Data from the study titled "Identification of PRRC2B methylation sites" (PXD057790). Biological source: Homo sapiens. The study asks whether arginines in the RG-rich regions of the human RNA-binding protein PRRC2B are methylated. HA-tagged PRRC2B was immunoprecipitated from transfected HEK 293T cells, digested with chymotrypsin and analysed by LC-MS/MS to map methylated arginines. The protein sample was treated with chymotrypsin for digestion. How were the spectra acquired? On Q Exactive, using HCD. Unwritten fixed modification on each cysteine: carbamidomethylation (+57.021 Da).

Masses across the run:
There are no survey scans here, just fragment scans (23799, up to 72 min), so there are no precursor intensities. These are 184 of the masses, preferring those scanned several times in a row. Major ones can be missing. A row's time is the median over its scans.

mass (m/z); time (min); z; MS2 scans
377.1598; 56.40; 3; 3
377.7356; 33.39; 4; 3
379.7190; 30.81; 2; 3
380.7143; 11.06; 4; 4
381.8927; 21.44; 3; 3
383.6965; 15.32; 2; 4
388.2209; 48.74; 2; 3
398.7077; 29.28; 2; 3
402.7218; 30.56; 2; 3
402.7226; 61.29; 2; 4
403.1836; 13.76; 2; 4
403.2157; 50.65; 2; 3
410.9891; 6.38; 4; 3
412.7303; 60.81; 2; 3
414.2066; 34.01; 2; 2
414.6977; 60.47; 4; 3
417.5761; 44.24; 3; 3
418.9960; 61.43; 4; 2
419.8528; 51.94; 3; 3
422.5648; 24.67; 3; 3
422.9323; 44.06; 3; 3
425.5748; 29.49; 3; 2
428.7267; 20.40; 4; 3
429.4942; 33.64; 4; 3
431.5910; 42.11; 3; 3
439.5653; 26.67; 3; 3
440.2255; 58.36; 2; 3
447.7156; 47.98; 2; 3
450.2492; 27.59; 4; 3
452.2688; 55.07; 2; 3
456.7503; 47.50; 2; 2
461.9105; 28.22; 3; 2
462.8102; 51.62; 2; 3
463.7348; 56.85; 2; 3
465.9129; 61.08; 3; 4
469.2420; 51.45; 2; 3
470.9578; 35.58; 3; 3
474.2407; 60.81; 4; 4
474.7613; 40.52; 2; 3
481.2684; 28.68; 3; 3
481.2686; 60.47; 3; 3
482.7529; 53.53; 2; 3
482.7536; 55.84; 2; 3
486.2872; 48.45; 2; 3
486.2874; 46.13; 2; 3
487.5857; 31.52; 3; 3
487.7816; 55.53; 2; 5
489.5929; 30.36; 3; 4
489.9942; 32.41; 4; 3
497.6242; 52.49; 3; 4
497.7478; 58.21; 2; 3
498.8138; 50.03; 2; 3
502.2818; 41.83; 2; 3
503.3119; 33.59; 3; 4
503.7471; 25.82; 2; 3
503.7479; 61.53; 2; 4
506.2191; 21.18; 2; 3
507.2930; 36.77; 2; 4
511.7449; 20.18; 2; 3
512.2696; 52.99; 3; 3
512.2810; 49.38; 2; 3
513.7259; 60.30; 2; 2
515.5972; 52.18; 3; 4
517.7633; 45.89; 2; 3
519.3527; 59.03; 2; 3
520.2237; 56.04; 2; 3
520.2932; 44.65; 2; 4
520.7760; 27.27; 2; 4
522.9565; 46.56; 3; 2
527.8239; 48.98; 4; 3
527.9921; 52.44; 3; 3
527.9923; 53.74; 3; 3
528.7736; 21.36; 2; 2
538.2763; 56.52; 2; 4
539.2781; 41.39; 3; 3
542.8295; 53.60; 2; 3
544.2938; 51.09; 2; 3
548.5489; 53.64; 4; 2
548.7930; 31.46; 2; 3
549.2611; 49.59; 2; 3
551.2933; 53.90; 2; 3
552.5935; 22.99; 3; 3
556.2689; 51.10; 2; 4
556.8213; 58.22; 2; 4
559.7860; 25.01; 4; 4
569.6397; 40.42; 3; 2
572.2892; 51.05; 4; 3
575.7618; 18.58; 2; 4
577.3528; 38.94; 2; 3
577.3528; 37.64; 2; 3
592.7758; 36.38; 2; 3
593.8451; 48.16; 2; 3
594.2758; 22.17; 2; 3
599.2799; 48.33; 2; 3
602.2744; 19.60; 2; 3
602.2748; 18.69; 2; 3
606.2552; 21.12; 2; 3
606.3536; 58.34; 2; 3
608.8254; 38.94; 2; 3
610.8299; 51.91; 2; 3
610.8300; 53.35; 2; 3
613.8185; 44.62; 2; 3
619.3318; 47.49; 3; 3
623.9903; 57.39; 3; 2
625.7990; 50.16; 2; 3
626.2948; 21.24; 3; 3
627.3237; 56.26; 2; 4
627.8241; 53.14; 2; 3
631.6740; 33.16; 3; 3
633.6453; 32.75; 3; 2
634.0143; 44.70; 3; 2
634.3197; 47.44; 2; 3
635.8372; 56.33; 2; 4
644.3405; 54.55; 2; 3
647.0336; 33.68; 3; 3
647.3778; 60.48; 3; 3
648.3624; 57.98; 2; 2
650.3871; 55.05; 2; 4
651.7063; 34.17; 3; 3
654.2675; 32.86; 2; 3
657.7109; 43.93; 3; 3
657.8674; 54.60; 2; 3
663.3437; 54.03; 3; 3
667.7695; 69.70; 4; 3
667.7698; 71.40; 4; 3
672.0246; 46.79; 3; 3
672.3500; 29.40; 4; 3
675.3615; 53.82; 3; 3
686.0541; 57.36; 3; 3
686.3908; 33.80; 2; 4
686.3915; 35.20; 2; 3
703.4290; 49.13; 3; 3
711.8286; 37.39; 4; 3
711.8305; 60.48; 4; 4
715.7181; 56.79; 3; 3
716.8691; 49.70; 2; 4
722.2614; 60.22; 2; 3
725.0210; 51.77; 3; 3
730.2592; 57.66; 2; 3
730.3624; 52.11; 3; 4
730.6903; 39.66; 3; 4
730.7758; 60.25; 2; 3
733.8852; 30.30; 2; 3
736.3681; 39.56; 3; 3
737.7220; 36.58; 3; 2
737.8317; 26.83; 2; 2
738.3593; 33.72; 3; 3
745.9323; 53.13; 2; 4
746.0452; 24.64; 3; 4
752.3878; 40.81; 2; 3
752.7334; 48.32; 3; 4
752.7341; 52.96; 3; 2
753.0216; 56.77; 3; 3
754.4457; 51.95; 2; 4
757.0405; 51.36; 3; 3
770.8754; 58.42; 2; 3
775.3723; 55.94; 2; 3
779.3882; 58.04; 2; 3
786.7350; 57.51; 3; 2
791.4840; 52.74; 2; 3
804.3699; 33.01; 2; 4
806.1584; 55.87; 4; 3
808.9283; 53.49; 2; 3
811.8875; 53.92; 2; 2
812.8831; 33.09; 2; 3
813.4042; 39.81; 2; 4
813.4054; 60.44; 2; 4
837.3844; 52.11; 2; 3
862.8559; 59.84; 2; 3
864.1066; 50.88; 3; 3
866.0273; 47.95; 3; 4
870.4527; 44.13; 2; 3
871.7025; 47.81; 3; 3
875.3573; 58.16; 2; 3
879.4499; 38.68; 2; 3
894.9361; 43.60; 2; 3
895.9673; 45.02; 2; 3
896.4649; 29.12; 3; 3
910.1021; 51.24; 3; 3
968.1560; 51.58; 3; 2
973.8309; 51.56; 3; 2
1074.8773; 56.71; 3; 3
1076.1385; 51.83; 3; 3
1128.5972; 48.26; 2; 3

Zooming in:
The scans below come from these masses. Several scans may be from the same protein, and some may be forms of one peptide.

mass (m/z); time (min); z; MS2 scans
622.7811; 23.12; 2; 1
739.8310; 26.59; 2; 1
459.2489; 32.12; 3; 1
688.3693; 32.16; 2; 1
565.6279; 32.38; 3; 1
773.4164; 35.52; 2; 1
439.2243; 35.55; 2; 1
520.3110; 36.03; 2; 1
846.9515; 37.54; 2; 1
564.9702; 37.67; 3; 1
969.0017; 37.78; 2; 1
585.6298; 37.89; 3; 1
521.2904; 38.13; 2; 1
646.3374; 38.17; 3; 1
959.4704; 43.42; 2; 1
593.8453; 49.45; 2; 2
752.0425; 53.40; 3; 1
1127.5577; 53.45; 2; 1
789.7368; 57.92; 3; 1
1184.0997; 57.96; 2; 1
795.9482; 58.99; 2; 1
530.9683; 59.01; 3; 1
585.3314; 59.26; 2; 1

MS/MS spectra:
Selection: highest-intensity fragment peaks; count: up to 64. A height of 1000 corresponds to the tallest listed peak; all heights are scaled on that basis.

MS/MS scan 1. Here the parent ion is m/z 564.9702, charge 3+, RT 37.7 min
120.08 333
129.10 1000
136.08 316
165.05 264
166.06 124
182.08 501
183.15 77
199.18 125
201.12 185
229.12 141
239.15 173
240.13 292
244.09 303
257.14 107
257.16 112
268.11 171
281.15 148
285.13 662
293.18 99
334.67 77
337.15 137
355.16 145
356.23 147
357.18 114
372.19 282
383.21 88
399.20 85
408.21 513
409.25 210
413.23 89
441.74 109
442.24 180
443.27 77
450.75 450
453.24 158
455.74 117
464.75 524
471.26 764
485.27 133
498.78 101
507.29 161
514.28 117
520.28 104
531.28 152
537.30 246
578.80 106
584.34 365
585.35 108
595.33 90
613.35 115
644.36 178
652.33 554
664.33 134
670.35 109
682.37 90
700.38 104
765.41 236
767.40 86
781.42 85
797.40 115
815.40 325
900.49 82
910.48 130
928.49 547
Hits:
1. FHKTVSDLIDQKVY | confident
Protein: Eukaryotic translation initiation factor 3 subunit L (EIF3L, Q9Y262)
What each peak is: y1 182.08; y2 281.15; y3 409.25; y4 537.30; y5 652.33; y6 765.41; y6^2 383.21; b2 285.13; b3 413.23; b4 514.28; b5 613.35; b6 700.38; b7 815.40; b7^2 408.21; b8 928.49; b8^2 464.75; b10^2 578.80; y4-17 520.28; b5-18 595.33; b6-18 682.37; b7-18 797.40; b7-18^2 399.20; b8-18 910.48; b8-18^2 455.74; a2 257.14; a5 585.35; internal TV 201.12; internal DL 229.12; internal DQ 244.09; internal QK 257.16; internal QKV 356.23; internal IDQ 357.18; internal DQK 372.19; internal DQKV 471.26; internal IDQK 485.27; F immonium 120.08; Y immonium 136.08

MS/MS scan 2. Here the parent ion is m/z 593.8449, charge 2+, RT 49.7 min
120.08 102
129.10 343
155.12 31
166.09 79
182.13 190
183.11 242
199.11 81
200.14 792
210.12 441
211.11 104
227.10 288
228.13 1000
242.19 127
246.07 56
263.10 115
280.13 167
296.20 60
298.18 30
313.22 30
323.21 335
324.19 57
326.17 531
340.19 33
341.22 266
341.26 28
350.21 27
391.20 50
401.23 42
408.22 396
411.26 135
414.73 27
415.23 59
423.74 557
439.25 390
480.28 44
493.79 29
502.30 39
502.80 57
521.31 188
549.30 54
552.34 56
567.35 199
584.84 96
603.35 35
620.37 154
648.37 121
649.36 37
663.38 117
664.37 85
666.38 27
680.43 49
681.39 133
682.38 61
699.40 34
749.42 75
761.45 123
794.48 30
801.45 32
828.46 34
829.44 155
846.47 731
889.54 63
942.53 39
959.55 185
Hits:
1. QVIPEVIKNF | confident
Protein: Eukaryotic translation initiation factor 3 subunit L (EIF3L, Q9Y262)
What each peak is: y1 166.09; y2 280.13; y3 408.22; y4 521.31; y5 620.37; y6 749.42; y7 846.47; y7^2 423.74; y8 959.55; y8^2 480.28; b2 228.13; b3 341.22; b6 666.38; y2-17 263.10; y3-17 391.20; y5-17 603.35; y7-18 828.46; y7-17 829.44; y7-18^2 414.73; y7-17^2 415.23; y8-17 942.53; b2-18 210.12; b2-17 211.11; b3-18 323.21; b3-17 324.19; b5-18 549.30; b6-18 648.37; b7-18 761.45; b8-18 889.54; b9-18^2 502.30; b9-17^2 502.80; a2 200.14; a3 313.22; parent-18^2 584.84; internal PE-28 199.11; internal PE 227.10; internal IK 242.19; internal PEV 326.17; internal IPE 340.19; internal VIK 341.26; internal VIPE 439.25; internal PEVIK 567.35; internal PEVIKN 681.39; F immonium 120.08

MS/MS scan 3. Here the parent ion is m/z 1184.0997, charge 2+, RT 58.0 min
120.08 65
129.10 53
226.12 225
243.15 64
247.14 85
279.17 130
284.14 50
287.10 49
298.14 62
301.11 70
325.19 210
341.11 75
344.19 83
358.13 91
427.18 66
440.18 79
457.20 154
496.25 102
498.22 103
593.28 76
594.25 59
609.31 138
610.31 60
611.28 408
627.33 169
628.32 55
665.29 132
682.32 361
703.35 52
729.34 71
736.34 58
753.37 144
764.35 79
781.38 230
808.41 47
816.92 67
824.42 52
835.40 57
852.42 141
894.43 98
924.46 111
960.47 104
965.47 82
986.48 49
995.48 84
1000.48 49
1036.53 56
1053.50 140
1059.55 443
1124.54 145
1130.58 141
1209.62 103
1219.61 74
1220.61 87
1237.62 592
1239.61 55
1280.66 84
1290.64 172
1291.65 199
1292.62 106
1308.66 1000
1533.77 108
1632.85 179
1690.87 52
Hits:
1. KNTPWPEAEAIAPQVGNDAVFL | confident
Protein: Eukaryotic translation initiation factor 3 subunit L (EIF3L, Q9Y262)
What each peak is: y2 279.17; y10 1059.55; y11 1130.58; b2 243.15; b3 344.19; b5 627.33; b8 924.46; b9 1053.50; b10 1124.54; b11 1237.62; b12 1308.66; b13^2 703.35; b14 1533.77; b15 1632.85; b15^2 816.92; b19^2 995.48; b2-17 226.12; b5-18 609.31; b5-17 610.31; b7-18 835.40; b11-18 1219.61; b11-17 1220.61; b12-18 1290.64; b12-17 1291.65; b15-17^2 808.41; b19-18^2 986.48; a11 1209.62; a12 1280.66; internal VF 247.14; internal PW 284.14; internal GND 287.10; internal PEA 298.14; internal NDA 301.11; internal PQV 325.19; internal GNDA 358.13; internal PEAE 427.18; internal PQVGN 496.25; internal PEAEA 498.22; internal PQVGND 611.28; F immonium 120.08

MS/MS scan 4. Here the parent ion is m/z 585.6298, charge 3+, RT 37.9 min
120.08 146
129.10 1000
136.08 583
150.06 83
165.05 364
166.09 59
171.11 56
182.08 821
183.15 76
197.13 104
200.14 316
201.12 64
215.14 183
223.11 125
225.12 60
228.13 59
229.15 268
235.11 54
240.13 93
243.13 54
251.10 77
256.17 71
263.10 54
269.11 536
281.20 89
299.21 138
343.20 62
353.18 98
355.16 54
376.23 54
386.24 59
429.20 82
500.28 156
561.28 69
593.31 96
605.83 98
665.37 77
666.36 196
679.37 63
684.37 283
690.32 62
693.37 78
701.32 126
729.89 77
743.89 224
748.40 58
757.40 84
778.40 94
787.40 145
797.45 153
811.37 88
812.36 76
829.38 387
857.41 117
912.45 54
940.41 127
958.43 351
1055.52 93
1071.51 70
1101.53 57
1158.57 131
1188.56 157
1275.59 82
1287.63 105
Hits:
1. AKVSGGPSLEQRFESY | confident
Protein: Eukaryotic translation initiation factor 3 subunit L (EIF3L, Q9Y262)
What each peak is: y1 182.08; y2 269.11; y5 701.32; y6 829.38; y7 958.43; y8 1071.51; b2 200.14; b3 299.21; b4 386.24; b6 500.28; b8 684.37; b9 797.45; b12^2 605.83; b13^2 679.37; b14^2 743.89; b15^2 787.40; y2-18 251.10; y6-18 811.37; y6-17 812.36; y7-18 940.41; b3-18 281.20; b8-18 666.36; b15-18^2 778.40; internal SL 201.12; internal LE-28 215.14; internal LE-18 225.12; internal LE 243.13; internal EQRF 561.28; F immonium 120.08; Y immonium 136.08

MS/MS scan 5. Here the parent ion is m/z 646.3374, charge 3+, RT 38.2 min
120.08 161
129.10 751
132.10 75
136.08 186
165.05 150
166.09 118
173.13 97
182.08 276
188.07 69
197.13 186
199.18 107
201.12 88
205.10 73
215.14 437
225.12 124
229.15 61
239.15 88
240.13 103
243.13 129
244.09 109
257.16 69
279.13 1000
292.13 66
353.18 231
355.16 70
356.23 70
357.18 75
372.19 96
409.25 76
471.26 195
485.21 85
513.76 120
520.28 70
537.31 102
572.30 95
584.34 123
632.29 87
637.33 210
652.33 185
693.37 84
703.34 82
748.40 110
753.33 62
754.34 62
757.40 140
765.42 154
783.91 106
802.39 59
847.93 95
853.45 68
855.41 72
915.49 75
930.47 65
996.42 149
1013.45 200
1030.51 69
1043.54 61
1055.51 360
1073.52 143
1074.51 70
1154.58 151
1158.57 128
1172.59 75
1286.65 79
Hits:
1. ELQASRVSSDVIDQKVY | confident
Protein: Eukaryotic translation initiation factor 3 subunit L (EIF3L, Q9Y262)
What each peak is: y1 182.08; y3 409.25; y4 537.31; y5 652.33; y6 765.42; y13^2 748.40; y14^2 783.91; y15^2 847.93; b2 243.13; b10 1073.52; b11 1172.59; y4-17 520.28; b2-18 225.12; b3-18 353.18; b8-18 853.45; b10-18 1055.51; b11-18 1154.58; a2 215.14; internal QKV 356.23; internal IDQ 357.18; internal DQK 372.19; internal DQKV 471.26; Y immonium 136.08

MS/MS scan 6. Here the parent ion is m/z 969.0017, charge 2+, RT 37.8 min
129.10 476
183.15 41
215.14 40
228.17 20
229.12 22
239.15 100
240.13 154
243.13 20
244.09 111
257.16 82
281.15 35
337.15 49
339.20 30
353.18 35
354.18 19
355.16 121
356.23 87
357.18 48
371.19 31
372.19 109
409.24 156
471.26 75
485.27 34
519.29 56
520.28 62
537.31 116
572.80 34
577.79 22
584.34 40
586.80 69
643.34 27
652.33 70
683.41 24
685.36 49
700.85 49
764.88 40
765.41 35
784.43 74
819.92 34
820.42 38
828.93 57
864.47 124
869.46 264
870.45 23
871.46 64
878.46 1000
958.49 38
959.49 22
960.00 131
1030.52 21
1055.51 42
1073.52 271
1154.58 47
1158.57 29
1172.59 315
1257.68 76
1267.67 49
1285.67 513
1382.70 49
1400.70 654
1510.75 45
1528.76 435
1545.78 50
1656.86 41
The same neutral mass as scan 5, at another charge and at about the same time. The peaks in common include scan 5's b2, b10, b11, y3, y5 and y6.
Hits:
1. ELQASRVSSDVIDQKVY | confident
Protein: Eukaryotic translation initiation factor 3 subunit L (EIF3L, Q9Y262)
What each peak is: y2 281.15; y3 409.24; y5 652.33; y6 765.41; b2 243.13; b3 371.19; b6 685.36; b7 784.43; b8 871.46; b9 958.49; b10 1073.52; b11 1172.59; b11^2 586.80; b12 1285.67; b12^2 643.34; b13 1400.70; b13^2 700.85; b14 1528.76; b14^2 764.88; b15 1656.86; b15^2 828.93; b16^2 878.46; y4-18 519.29; y4-17 520.28; b3-18 353.18; b10-18 1055.51; b11-18 1154.58; b11-18^2 577.79; b12-18 1267.67; b13-18 1382.70; b14-18 1510.75; b15-18^2 819.92; b15-17^2 820.42; b16-18^2 869.46; a2 215.14; a12 1257.68; parent-18^2 960.00; internal KV 228.17; internal ID 229.12; internal DQ 244.09; internal QK 257.16; internal QKV 356.23; internal IDQ 357.18; internal DQK 372.19; internal DQKV 471.26; internal IDQK 485.27

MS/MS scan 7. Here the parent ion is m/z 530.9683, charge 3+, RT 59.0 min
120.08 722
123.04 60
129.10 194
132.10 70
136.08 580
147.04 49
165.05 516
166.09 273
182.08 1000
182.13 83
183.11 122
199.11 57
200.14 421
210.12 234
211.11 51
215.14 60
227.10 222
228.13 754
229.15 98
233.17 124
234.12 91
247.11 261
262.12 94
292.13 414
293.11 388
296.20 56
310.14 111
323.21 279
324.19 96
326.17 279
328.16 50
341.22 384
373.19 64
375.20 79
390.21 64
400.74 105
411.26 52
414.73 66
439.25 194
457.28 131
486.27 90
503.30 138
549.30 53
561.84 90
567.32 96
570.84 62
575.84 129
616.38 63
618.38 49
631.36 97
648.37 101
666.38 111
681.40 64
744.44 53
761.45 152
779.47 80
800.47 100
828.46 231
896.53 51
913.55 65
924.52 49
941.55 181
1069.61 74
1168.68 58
Against scan 2, this peptide measures about 404.21 Da heavier. Recurring here: that scan's b2, b3 and b6.
Hits:
1. QVIPEVIKNFIQY | confident
Protein: Eukaryotic translation initiation factor 3 subunit L (EIF3L, Q9Y262)
What each peak is: y1 182.08; y2 310.14; b2 228.13; b3 341.22; b5 567.32; b6 666.38; b7 779.47; b10 1168.68; y2-18 292.13; y2-17 293.11; b2-18 210.12; b2-17 211.11; b3-18 323.21; b3-17 324.19; b5-18 549.30; b6-18 648.37; b7-18 761.45; b10-18^2 575.84; a2 200.14; internal PE-28 199.11; internal PE 227.10; internal NF-28 234.12; internal NF 262.12; internal PEV 326.17; internal NFI 375.20; internal KNF 390.21; internal VIPE 439.25; internal IKNF 503.30; F immonium 120.08; Y immonium 136.08

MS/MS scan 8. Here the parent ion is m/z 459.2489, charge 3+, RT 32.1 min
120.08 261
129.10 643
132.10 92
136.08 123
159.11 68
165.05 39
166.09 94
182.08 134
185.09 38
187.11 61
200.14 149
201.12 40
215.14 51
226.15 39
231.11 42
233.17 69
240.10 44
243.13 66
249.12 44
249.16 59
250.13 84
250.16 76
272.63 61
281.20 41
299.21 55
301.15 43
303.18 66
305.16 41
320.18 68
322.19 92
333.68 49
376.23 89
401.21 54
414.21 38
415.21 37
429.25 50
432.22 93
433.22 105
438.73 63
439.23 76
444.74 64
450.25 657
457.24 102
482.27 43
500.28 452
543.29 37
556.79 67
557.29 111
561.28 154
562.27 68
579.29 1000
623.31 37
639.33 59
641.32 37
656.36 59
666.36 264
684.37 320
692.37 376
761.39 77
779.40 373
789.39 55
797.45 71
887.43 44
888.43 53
Compared with scan 4, this peptide measures about 379.14 Da lighter. Recurring here: scan 4's b2, b3, b6, b8 and b9. Moved by the same mass: scan 4's y5 to 322.19 (y2 here), y6 to 450.25 (y3 here), y7 to 579.29 (y4 here), y8 to 692.37 (y5 here).
Hits:
1. AKVSGGPSLEQRF | confident
Protein: Eukaryotic translation initiation factor 3 subunit L (EIF3L, Q9Y262)
What each peak is: y1 166.09; y2 322.19; y3 450.25; y4 579.29; y5 692.37; y6 779.40; y7^2 438.73; b2 200.14; b3 299.21; b6 500.28; b8 684.37; b9 797.45; y2-17 305.16; y3-17 433.22; y4-18 561.28; y6-18 761.39; b3-18 281.20; b6-18 482.27; b8-18 666.36; b8-18^2 333.68; internal VS-28 159.11; internal PS 185.09; internal VS 187.11; internal SL 201.12; internal LE-28 215.14; internal LE 243.13; internal VSGG 301.15; internal EQR 414.21; F immonium 120.08

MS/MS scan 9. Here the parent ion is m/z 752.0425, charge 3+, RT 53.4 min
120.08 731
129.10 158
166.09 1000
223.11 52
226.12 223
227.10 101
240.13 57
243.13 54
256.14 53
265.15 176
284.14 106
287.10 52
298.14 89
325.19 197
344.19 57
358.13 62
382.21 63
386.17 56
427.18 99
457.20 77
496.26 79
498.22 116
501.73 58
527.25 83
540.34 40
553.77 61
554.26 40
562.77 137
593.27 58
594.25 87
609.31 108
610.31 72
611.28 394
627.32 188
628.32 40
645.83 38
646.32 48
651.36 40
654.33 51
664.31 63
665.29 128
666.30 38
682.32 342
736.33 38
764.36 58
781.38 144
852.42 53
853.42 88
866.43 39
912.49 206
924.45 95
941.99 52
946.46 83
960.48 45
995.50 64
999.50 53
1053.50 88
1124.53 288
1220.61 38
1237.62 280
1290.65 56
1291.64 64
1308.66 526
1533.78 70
Relative to scan 3, the neutral mass is about 113.08 Da lighter. Shared peaks include scan 3's b5, b8, b9, b10, b11, b12, b14 and b19^2. Shifted by that mass: that scan's y2 to 166.09 (y1 here), y10 to 946.46 (y9 here).
Hits:
1. KNTPWPEAEAIAPQVGNDAVF | confident
Protein: Eukaryotic translation initiation factor 3 subunit L (EIF3L, Q9Y262)
What each peak is: y1 166.09; y2 265.15; y9 946.46; b3 344.19; b5 627.32; b7 853.42; b8 924.45; b9 1053.50; b9^2 527.25; b10 1124.53; b10^2 562.77; b11 1237.62; b12 1308.66; b14 1533.78; b19^2 995.50; y10-18 999.50; b2-17 226.12; b5-18 609.31; b10-18^2 553.77; b10-17^2 554.26; b12-18 1290.65; b12-17 1291.64; b12-18^2 645.83; b12-17^2 646.32; internal PE 227.10; internal PW-28 256.14; internal PW 284.14; internal GND 287.10; internal PEA 298.14; internal PQV 325.19; internal GNDA 358.13; internal PQVG 382.21; internal VGND 386.17; internal PEAE 427.18; internal PEAEA 498.22; internal PQVGND 611.28; F immonium 120.08

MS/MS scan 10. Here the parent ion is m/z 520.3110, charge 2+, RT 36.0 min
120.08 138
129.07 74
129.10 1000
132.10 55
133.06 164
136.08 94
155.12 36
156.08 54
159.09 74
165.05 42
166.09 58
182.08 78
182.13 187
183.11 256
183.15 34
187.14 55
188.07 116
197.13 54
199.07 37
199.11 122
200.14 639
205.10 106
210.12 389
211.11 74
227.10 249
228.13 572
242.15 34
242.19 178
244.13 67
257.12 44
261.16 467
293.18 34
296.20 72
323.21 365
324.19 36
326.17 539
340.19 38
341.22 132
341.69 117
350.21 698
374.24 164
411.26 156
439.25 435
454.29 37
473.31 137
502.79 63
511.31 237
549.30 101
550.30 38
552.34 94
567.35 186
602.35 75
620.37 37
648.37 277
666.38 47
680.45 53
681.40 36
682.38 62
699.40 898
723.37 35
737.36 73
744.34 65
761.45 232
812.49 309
Relative to scan 2, this peptide measures about 147.07 Da lighter. The peaks in common include that scan's b2, b3 and b6. Shifted by that mass: that scan's y2 to 133.06 (y1 here), y3 to 261.16 (y2 here), y4 to 374.24 (y3 here), y5 to 473.31 (y4 here), y6 to 602.35 (y5 here).
Hits:
1. QVIPEVIKN | confident
Protein: Eukaryotic translation initiation factor 3 subunit L (EIF3L, Q9Y262)
What each peak is: y1 133.06; y2 261.16; y3 374.24; y4 473.31; y5 602.35; y6 699.40; y6^2 350.21; y7 812.49; b2 228.13; b3 341.22; b6 666.38; b8^2 454.29; y2-17 244.13; y6-17 682.38; y6-17^2 341.69; b2-18 210.12; b2-17 211.11; b3-18 323.21; b3-17 324.19; b5-18 549.30; b6-18 648.37; b7-18 761.45; a2 200.14; parent-18^2 511.31; internal PE-28 199.11; internal PE 227.10; internal IK 242.19; internal PEV 326.17; internal VIPE 439.25; internal PEVIK 567.35

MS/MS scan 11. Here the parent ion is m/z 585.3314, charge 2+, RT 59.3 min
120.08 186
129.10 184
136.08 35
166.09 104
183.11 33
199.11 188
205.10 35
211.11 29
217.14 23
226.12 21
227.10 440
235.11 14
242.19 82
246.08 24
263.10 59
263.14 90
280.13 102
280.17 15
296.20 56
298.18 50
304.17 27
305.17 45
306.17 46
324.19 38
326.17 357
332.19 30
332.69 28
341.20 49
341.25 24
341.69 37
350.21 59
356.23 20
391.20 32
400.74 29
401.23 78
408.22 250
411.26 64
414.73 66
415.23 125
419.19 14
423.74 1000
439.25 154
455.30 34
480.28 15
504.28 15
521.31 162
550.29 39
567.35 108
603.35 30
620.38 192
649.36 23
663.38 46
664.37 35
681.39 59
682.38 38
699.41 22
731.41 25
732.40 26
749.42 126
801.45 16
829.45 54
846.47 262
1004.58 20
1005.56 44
Against scan 2, this peptide measures about 17.03 Da lighter. Shared peaks include that scan's y2, y3, y4, y5, y6, y7, y7^2 and y8^2. Moved by the same mass: that scan's b2 to 211.11, b3 to 324.19, b6 to 649.36.
Hits:
1. [Gln->pyro-Glu]-QVIPEVIKNF | confident
Protein: Eukaryotic translation initiation factor 3 subunit L (EIF3L, Q9Y262)
What each peak is: y1 166.09; y2 280.13; y3 408.22; y4 521.31; y5 620.38; y6 749.42; y7 846.47; y7^2 423.74; y8^2 480.28; b2 211.11; b3 324.19; b5 550.29; b6 649.36; b9 1004.58; y2-17 263.10; y3-17 391.20; y4-17 504.28; y5-17 603.35; y6-18 731.41; y6-17 732.40; y7-17 829.45; y7-18^2 414.73; y7-17^2 415.23; a2 183.11; a3 296.20; internal PE-28 199.11; internal PE 227.10; internal IK 242.19; internal PEV 326.17; internal VIK 341.25; internal IKN 356.23; internal VIPE 439.25; internal VIKN 455.30; internal PEVIK 567.35; internal PEVIKN 681.39; F immonium 120.08

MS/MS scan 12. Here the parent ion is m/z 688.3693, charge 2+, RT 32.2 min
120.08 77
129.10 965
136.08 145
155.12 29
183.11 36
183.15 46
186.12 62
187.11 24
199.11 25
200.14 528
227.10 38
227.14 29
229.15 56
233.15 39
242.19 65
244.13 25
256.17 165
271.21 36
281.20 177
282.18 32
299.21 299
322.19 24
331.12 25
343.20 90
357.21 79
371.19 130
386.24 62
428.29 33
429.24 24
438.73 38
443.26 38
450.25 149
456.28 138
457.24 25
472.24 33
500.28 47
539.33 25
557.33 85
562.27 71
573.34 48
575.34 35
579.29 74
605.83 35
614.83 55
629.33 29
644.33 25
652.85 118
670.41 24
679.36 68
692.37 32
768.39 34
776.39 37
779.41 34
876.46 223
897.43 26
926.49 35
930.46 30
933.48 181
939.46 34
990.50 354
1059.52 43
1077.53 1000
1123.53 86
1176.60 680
The same neutral mass as scan 8, in a different charge state and at about the same time. Shared peaks include that scan's b3, b6, y2, y3, y4, y5, y6 and y7^2.
Hits:
1. AKVSGGPSLEQRF | confident
Protein: Eukaryotic translation initiation factor 3 subunit L (EIF3L, Q9Y262)
What each peak is: y2 322.19; y3 450.25; y4 579.29; y5 692.37; y6 779.41; y7 876.46; y7^2 438.73; y8 933.48; y9 990.50; y10 1077.53; y11 1176.60; y12^2 652.85; b2 200.14; b3 299.21; b4 386.24; b5 443.26; b6 500.28; b10 926.49; b12^2 605.83; y4-17 562.27; y10-18 1059.52; y12-17^2 644.33; b2-17 183.11; b3-18 281.20; a3 271.21; parent-18^2 679.36; internal VS 187.11; internal VSG 244.13; internal LEQ 371.19; F immonium 120.08

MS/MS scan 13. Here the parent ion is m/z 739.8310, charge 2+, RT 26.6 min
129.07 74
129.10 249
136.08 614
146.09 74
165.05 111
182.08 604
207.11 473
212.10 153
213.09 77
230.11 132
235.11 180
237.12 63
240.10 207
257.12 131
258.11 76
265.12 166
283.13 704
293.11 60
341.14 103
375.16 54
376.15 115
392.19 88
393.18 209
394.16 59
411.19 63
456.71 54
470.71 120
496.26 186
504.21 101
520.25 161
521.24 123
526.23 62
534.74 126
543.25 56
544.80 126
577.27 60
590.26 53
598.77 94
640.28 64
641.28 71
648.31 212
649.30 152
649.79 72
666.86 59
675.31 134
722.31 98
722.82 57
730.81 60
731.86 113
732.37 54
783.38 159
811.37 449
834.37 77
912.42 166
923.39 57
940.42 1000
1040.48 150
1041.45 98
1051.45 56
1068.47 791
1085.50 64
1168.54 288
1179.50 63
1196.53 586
Hits:
1. AYERQYEQQTY | confident
Protein: Eukaryotic translation initiation factor 3 subunit L (EIF3L, Q9Y262)
What each peak is: y1 182.08; y2 283.13; y3 411.19; b2 235.11; b4 520.25; b5 648.31; b6 811.37; b7 940.42; b7^2 470.71; b8 1068.47; b8^2 534.74; b9 1196.53; b9^2 598.77; y2-18 265.12; y3-18 393.18; y3-17 394.16; y4-18 521.24; b7-17 923.39; b8-17 1051.45; b8-17^2 526.23; b9-17 1179.50; b9-17^2 590.26; b10-18^2 640.28; a2 207.11; a6 783.38; a7 912.42; a8 1040.48; a9 1168.54; internal QT-18 212.10; internal QT 230.11; internal EQ-18 240.10; internal QQ 257.12; internal EQ 258.11; internal YE 293.11; internal YERQ 577.27; Y immonium 136.08

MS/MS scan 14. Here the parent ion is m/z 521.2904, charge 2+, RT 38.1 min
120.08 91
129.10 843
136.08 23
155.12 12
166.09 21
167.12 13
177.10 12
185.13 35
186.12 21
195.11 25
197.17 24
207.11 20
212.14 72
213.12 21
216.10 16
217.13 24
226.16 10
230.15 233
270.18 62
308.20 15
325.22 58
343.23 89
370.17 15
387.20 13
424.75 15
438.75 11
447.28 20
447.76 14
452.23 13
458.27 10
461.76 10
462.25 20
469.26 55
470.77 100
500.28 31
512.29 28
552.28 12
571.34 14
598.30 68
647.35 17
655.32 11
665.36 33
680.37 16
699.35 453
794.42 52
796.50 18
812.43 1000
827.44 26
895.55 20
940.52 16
Hits:
1. TKLTERFF | confident
Protein: Eukaryotic translation initiation factor 3 subunit L (EIF3L, Q9Y262)
What each peak is: y1 166.09; y3 469.26; y4 598.30; y5 699.35; y6 812.43; y7 940.52; y7^2 470.77; b2 230.15; b3 343.23; b7^2 438.75; y3-17 452.23; y6-18 794.42; y7-18^2 461.76; y7-17^2 462.25; b2-18 212.14; b2-17 213.12; b3-18 325.22; parent-18^2 512.29; internal TER 387.20; internal LTER 500.28; F immonium 120.08

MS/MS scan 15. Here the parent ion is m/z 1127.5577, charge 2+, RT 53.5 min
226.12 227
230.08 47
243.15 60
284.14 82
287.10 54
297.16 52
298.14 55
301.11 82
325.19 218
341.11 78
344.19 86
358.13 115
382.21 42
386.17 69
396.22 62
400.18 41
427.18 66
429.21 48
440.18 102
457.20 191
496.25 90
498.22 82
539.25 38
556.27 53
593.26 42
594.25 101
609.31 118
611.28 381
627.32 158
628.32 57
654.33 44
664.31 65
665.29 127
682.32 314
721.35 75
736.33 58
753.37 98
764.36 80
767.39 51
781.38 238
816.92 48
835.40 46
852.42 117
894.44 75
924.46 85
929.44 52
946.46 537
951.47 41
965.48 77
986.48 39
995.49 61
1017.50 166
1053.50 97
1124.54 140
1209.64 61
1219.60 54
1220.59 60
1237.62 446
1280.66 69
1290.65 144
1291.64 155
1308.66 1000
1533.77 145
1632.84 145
Same neutral mass as scan 9, in a different charge state and at about the same time. Shared peaks include scan 9's b8, b9, b10, b11, b12, b14, b19^2 and y9.
Hits:
1. KNTPWPEAEAIAPQVGNDAVF | confident
Protein: Eukaryotic translation initiation factor 3 subunit L (EIF3L, Q9Y262)
What each peak is: y7 721.35; y9 946.46; y10 1017.50; b2 243.15; b3 344.19; b5 627.32; b8 924.46; b9 1053.50; b10 1124.54; b11 1237.62; b12 1308.66; b14 1533.77; b14^2 767.39; b15 1632.84; b15^2 816.92; b19^2 995.49; y9-17 929.44; b2-17 226.12; b5-18 609.31; b11-18 1219.60; b11-17 1220.59; b12-18 1290.65; b12-17 1291.64; b19-18^2 986.48; a12 1280.66; internal ND 230.08; internal PW 284.14; internal GND 287.10; internal APQ 297.16; internal PEA 298.14; internal NDA 301.11; internal PQV 325.19; internal GNDA 358.13; internal PQVG 382.21; internal VGND 386.17; internal APQV 396.22; internal NDAV 400.18; internal PEAE 427.18; internal PQVGN 496.25; internal PEAEA 498.22; internal PQVGND 611.28

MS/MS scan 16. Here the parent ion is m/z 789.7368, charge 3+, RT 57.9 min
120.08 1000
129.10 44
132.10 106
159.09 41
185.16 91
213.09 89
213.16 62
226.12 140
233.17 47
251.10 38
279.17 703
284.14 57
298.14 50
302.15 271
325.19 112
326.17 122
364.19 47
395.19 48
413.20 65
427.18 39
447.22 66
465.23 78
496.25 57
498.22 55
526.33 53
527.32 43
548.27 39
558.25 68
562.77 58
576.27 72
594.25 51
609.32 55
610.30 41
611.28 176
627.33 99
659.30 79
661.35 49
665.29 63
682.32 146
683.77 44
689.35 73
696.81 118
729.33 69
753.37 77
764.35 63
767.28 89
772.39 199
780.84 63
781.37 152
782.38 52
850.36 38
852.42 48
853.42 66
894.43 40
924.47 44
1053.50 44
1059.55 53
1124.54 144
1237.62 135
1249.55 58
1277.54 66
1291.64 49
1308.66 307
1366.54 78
Same neutral mass as scan 3, in a different charge state and at about the same time. Shared peaks include scan 3's b5, b8, b9, b10, b11, b12, y2 and y10.
Hits:
1. KNTPWPEAEAIAPQVGNDAVFL | fairly confident
Protein: Eukaryotic translation initiation factor 3 subunit L (EIF3L, Q9Y262)
What each peak is: y1 132.10; y2 279.17; y10 1059.55; b5 627.33; b7 853.42; b8 924.47; b9 1053.50; b10 1124.54; b10^2 562.77; b11 1237.62; b12 1308.66; b2-17 226.12; b5-18 609.32; b5-17 610.30; b12-17 1291.64; internal PW 284.14; internal PEA 298.14; internal PQV 325.19; internal PEAE 427.18; internal PQVGN 496.25; internal PEAEA 498.22; internal PQVGND 611.28; F immonium 120.08; W immonium 159.09

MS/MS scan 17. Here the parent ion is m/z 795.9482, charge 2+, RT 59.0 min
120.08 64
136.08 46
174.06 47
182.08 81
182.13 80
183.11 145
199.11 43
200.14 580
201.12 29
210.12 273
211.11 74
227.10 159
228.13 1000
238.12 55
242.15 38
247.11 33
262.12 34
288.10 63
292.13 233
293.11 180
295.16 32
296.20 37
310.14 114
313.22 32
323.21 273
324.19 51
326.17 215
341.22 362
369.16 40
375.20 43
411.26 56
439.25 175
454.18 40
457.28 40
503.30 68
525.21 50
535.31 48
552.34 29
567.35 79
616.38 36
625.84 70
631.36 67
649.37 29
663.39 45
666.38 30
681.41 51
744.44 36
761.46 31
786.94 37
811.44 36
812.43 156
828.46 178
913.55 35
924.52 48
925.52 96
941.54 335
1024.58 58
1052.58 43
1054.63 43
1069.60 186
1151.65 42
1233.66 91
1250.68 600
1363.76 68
The same neutral mass as scan 7, in a different charge state and at about the same time. Shared peaks include that scan's b2, b3, b6, y1 and y2.
Hits:
1. QVIPEVIKNFIQY | confident
Protein: Eukaryotic translation initiation factor 3 subunit L (EIF3L, Q9Y262)
What each peak is: y1 182.08; y2 310.14; y6 812.43; y7 925.52; y8 1024.58; y10 1250.68; y10^2 625.84; y11 1363.76; b2 228.13; b3 341.22; b6 666.38; y2-18 292.13; y2-17 293.11; y10-17 1233.66; b2-18 210.12; b2-17 211.11; b3-18 323.21; b7-18 761.46; b10-17 1151.65; a2 200.14; a3 313.22; parent-18^2 786.94; internal PE-28 199.11; internal PE 227.10; internal IQ 242.15; internal NF 262.12; internal PEV 326.17; internal NFI 375.20; internal VIPE 439.25; internal IKNF 503.30; internal PEVIK 567.35; F immonium 120.08; Y immonium 136.08

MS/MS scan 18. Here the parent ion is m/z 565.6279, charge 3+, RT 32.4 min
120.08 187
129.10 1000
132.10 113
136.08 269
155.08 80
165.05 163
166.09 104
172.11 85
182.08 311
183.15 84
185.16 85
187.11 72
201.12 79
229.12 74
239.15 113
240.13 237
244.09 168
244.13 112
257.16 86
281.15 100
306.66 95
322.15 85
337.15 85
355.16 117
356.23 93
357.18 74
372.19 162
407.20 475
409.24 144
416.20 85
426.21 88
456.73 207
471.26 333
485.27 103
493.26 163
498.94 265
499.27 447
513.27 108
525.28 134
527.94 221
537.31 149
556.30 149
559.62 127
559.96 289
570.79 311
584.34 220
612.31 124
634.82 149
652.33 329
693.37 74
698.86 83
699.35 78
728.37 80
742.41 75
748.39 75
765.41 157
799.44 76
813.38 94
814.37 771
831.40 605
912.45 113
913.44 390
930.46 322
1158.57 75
Relative to scan 6, the neutral mass is about 242.13 Da lighter. The peaks in common include scan 6's y2, y3, y5 and y6. Shifted by that mass: that scan's b10 to 831.40 (b8 here), b11 to 930.46 (b9 here), b13 to 1158.57 (b11 here).
Hits:
1. QASRVSSDVIDQKVY | confident
Protein: Eukaryotic translation initiation factor 3 subunit L (EIF3L, Q9Y262)
What each peak is: y1 182.08; y2 281.15; y3 409.24; y4 537.31; y5 652.33; y6 765.41; y13^2 748.39; b8 831.40; b8^2 416.20; b9 930.46; b11 1158.57; b4-17 426.21; b5-17 525.28; b6-17 612.31; b6-17^2 306.66; b8-18 813.38; b8-17 814.37; b8-18^2 407.20; b9-18 912.45; b9-17 913.44; b9-18^2 456.73; b10-18^2 513.27; b11-18^2 570.79; b12-18^2 634.82; b13-18^2 698.86; a2 172.11; parent-18^3 559.62; parent-17^3 559.96; internal VS 187.11; internal ID-28 201.12; internal ID 229.12; internal DQ 244.09; internal QK 257.16; internal QKV 356.23; internal IDQ 357.18; internal DQK 372.19; internal DQKV 471.26; internal IDQK 485.27; Y immonium 136.08

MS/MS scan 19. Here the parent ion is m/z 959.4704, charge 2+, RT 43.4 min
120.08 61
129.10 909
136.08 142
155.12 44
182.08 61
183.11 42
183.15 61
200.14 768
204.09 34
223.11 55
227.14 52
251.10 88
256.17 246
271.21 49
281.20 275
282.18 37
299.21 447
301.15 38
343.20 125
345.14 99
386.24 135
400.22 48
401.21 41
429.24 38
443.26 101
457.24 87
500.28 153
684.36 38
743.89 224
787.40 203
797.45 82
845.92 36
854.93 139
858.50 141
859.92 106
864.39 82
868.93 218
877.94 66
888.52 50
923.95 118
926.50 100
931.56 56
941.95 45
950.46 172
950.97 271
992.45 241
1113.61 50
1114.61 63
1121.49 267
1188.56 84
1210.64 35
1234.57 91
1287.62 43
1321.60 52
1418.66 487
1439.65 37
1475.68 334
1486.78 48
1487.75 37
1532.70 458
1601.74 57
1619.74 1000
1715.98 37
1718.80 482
Compared with scan 4, the neutral mass is about 163.06 Da heavier. Shared peaks include that scan's b3, b4, b6, b8, b9, b14^2, b15^2 and y1. Moved by the same mass: scan 4's y5 to 864.39 (y6 here), y6 to 992.45 (y7 here), y7 to 1121.49 (y8 here), y8 to 1234.57 (y9 here).
Hits:
1. AKVSGGPSLEQRFESYY | confident
Protein: Eukaryotic translation initiation factor 3 subunit L (EIF3L, Q9Y262)
What each peak is: y1 182.08; y2 345.14; y6 864.39; y7 992.45; y8 1121.49; y9 1234.57; y10 1321.60; y11 1418.66; y12 1475.68; y13 1532.70; y14 1619.74; y15 1718.80; y16^2 923.95; b2 200.14; b3 299.21; b4 386.24; b5 443.26; b6 500.28; b8 684.36; b9 797.45; b10 926.50; b12 1210.64; b14 1486.78; b14^2 743.89; b15^2 787.40; b16^2 868.93; b2-17 183.11; b3-18 281.20; b3-17 282.18; a3 271.21; parent-18^2 950.46; internal SY-28 223.11; internal SY 251.10; internal VSGG 301.15; F immonium 120.08; Y immonium 136.08; parent-18^2 M+1 950.97

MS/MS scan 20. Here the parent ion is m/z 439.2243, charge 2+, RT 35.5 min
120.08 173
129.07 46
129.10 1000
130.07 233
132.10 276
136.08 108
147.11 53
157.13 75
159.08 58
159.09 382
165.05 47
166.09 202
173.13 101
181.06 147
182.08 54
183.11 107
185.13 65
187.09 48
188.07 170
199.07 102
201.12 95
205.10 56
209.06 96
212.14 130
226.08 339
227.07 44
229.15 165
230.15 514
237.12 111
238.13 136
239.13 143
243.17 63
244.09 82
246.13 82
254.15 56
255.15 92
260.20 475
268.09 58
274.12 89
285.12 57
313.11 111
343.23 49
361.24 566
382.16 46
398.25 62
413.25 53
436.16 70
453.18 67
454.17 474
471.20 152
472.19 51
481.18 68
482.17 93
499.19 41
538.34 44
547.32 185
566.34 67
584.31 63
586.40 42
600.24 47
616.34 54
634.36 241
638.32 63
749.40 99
Hits:
1. ENSWTKL | confident
Protein: Eukaryotic translation initiation factor 3 subunit L (EIF3L, Q9Y262)
What each peak is: y1 132.10; y2 260.20; y3 361.24; y4 547.32; y5 634.36; b2 244.09; y2-17 243.17; y3-18 343.23; y5-18 616.34; b2-18 226.08; b2-17 227.07; b3-18 313.11; b4-18 499.19; b5-18 600.24; W immonium 159.09

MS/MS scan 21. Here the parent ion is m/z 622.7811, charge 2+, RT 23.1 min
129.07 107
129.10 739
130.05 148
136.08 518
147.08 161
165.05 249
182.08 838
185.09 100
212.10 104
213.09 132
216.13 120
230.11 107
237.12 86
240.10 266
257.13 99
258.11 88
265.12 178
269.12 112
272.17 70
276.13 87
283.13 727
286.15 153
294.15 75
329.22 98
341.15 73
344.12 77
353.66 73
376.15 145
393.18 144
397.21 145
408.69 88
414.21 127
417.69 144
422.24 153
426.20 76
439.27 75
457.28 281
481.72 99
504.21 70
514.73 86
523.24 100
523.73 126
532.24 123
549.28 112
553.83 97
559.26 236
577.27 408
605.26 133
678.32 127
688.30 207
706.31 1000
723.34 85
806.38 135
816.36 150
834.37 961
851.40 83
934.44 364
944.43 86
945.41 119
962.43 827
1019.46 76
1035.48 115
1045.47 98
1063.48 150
Against scan 13, this peptide measures about 234.10 Da lighter. Recurring here: that scan's y1 and y2. Moved by the same mass, divided by the ion's charge: that scan's b4 to 286.15 (b2 here), b5 to 414.21 (b3 here), b6 to 577.27 (b4 here), b7 to 706.31 (b5 here), b7^2 to 353.66 (b5^2 here).
Hits:
1. ERQYEQQTY | confident
Protein: Eukaryotic translation initiation factor 3 subunit L (EIF3L, Q9Y262)
What each peak is: y1 182.08; y2 283.13; b2 286.15; b3 414.21; b4 577.27; b5 706.31; b5^2 353.66; b6 834.37; b6^2 417.69; b7 962.43; b7^2 481.72; b8 1063.48; b8^2 532.24; y2-18 265.12; y3-18 393.18; b2-17 269.12; b4-18 559.26; b5-18 688.30; b6-18 816.36; b6-18^2 408.69; b7-18 944.43; b7-17 945.41; b8-18 1045.47; b8-18^2 523.24; b8-17^2 523.73; a4 549.28; a5 678.32; a6 806.38; a7 934.44; a8 1035.48; internal QT-18 212.10; internal QT 230.11; internal EQ-18 240.10; internal QQ 257.13; internal EQ 258.11; Y immonium 136.08

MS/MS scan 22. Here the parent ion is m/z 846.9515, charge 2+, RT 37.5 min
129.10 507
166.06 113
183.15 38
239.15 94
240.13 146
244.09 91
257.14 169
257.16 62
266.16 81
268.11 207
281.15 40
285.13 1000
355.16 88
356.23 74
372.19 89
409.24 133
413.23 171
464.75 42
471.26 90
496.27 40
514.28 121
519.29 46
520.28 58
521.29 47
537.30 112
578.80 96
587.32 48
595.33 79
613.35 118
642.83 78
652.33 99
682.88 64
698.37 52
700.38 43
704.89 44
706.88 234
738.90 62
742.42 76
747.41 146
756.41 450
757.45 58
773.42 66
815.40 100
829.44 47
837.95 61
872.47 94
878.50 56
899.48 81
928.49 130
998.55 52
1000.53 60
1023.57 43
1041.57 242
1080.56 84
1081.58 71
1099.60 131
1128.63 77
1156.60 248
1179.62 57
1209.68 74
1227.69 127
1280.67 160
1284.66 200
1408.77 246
Same neutral mass as scan 1, at another charge and at about the same time. Recurring here: that scan's b7, b8, b8^2, b10^2, y2, y3, y4 and y5.
Hits:
1. FHKTVSDLIDQKVY | confident
Protein: Eukaryotic translation initiation factor 3 subunit L (EIF3L, Q9Y262)
What each peak is: y2 281.15; y3 409.24; y4 537.30; y5 652.33; y7 878.50; y9 1080.56; y10 1179.62; y11 1280.67; y12 1408.77; y12^2 704.89; y13^2 773.42; b2 285.13; b3 413.23; b4 514.28; b5 613.35; b6 700.38; b7 815.40; b8 928.49; b8^2 464.75; b9 1041.57; b9^2 521.29; b10 1156.60; b10^2 578.80; b11 1284.66; b11^2 642.83; b12^2 706.88; b13^2 756.41; y4-18 519.29; y4-17 520.28; y6-18 747.41; b4-18 496.27; b5-18 595.33; b9-18 1023.57; b12-17^2 698.37; a2 257.14; parent-18^2 837.95; internal DQ 244.09; internal QK 257.16; internal HK 266.16; internal QKV 356.23; internal DQK 372.19; internal DQKV 471.26

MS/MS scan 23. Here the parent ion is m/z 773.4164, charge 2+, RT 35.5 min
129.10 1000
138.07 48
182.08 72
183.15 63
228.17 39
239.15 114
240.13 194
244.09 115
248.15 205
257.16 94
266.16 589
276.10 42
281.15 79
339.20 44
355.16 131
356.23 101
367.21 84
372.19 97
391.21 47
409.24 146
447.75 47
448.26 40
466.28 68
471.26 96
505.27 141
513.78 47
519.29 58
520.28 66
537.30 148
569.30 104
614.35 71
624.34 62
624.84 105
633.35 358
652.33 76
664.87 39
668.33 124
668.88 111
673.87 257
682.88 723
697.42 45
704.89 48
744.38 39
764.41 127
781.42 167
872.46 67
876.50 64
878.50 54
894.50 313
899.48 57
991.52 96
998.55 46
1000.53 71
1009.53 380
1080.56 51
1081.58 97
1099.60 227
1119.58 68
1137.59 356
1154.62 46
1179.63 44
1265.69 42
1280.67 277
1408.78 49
Relative to scan 22, the neutral mass is about 147.07 Da lighter. Recurring here: that scan's y4, y5, y7, y9, y10, y11, y12 and y12^2. Shifted by that mass: scan 22's b3 to 266.16 (b2 here), b4 to 367.21 (b3 here), b5 to 466.28 (b4 here), b7 to 668.33 (b6 here), b8 to 781.42 (b7 here).
Hits:
1. HKTVSDLIDQKVY | confident
Protein: Eukaryotic translation initiation factor 3 subunit L (EIF3L, Q9Y262)
What each peak is: y1 182.08; y2 281.15; y3 409.24; y4 537.30; y5 652.33; y7 878.50; y9 1080.56; y10 1179.63; y11 1280.67; y12 1408.78; y12^2 704.89; b2 266.16; b3 367.21; b4 466.28; b6 668.33; b7 781.42; b7^2 391.21; b8 894.50; b8^2 447.75; b9 1009.53; b9^2 505.27; b10 1137.59; b10^2 569.30; b11 1265.69; b11^2 633.35; b12^2 682.88; y4-18 519.29; y4-17 520.28; b2-18 248.15; b4-18 448.26; b8-18 876.50; b9-18 991.52; b10-18 1119.58; b11-18^2 624.34; b11-17^2 624.84; b12-18^2 673.87; parent-18^2 764.41; internal KV 228.17; internal DQ 244.09; internal QK 257.16; internal QKV 356.23; internal DQK 372.19; internal DQKV 471.26

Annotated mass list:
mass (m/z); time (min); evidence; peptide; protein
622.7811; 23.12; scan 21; ERQYEQQTY; EIF3L
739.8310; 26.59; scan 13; AYERQYEQQTY; EIF3L
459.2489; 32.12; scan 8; AKVSGGPSLEQRF; EIF3L
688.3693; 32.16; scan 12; AKVSGGPSLEQRF; EIF3L
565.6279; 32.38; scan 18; QASRVSSDVIDQKVY; EIF3L
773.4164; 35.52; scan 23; HKTVSDLIDQKVY; EIF3L
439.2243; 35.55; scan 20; ENSWTKL; EIF3L
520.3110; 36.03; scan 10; QVIPEVIKN; EIF3L
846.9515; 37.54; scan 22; FHKTVSDLIDQKVY; EIF3L
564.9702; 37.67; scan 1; FHKTVSDLIDQKVY; EIF3L
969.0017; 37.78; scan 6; ELQASRVSSDVIDQKVY; EIF3L
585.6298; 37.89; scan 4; AKVSGGPSLEQRFESY; EIF3L
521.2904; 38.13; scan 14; TKLTERFF; EIF3L
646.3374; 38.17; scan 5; ELQASRVSSDVIDQKVY; EIF3L
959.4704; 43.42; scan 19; AKVSGGPSLEQRFESYY; EIF3L
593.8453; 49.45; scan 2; QVIPEVIKNF; EIF3L
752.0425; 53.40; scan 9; KNTPWPEAEAIAPQVGNDAVF; EIF3L
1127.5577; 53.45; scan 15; KNTPWPEAEAIAPQVGNDAVF; EIF3L
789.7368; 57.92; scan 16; KNTPWPEAEAIAPQVGNDAVFL; EIF3L
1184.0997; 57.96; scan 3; KNTPWPEAEAIAPQVGNDAVFL; EIF3L
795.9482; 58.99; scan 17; QVIPEVIKNFIQY; EIF3L
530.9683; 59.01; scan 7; QVIPEVIKNFIQY; EIF3L
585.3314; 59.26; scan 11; [Gln->pyro-Glu]-QVIPEVIKNF; EIF3L

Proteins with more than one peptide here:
- Scans 1, 2, 3, 4, 5, 6, 7, 8, 9, 10, 11, 12, 13, 14, 15, 16, 17, 18, 19, 20, 21, 22 and 23: 16 peptides of Eukaryotic translation initiation factor 3 subunit L (EIF3L, Q9Y262). These scans cover residues 35-89, 96-129 and 142-158 of its 564 residues.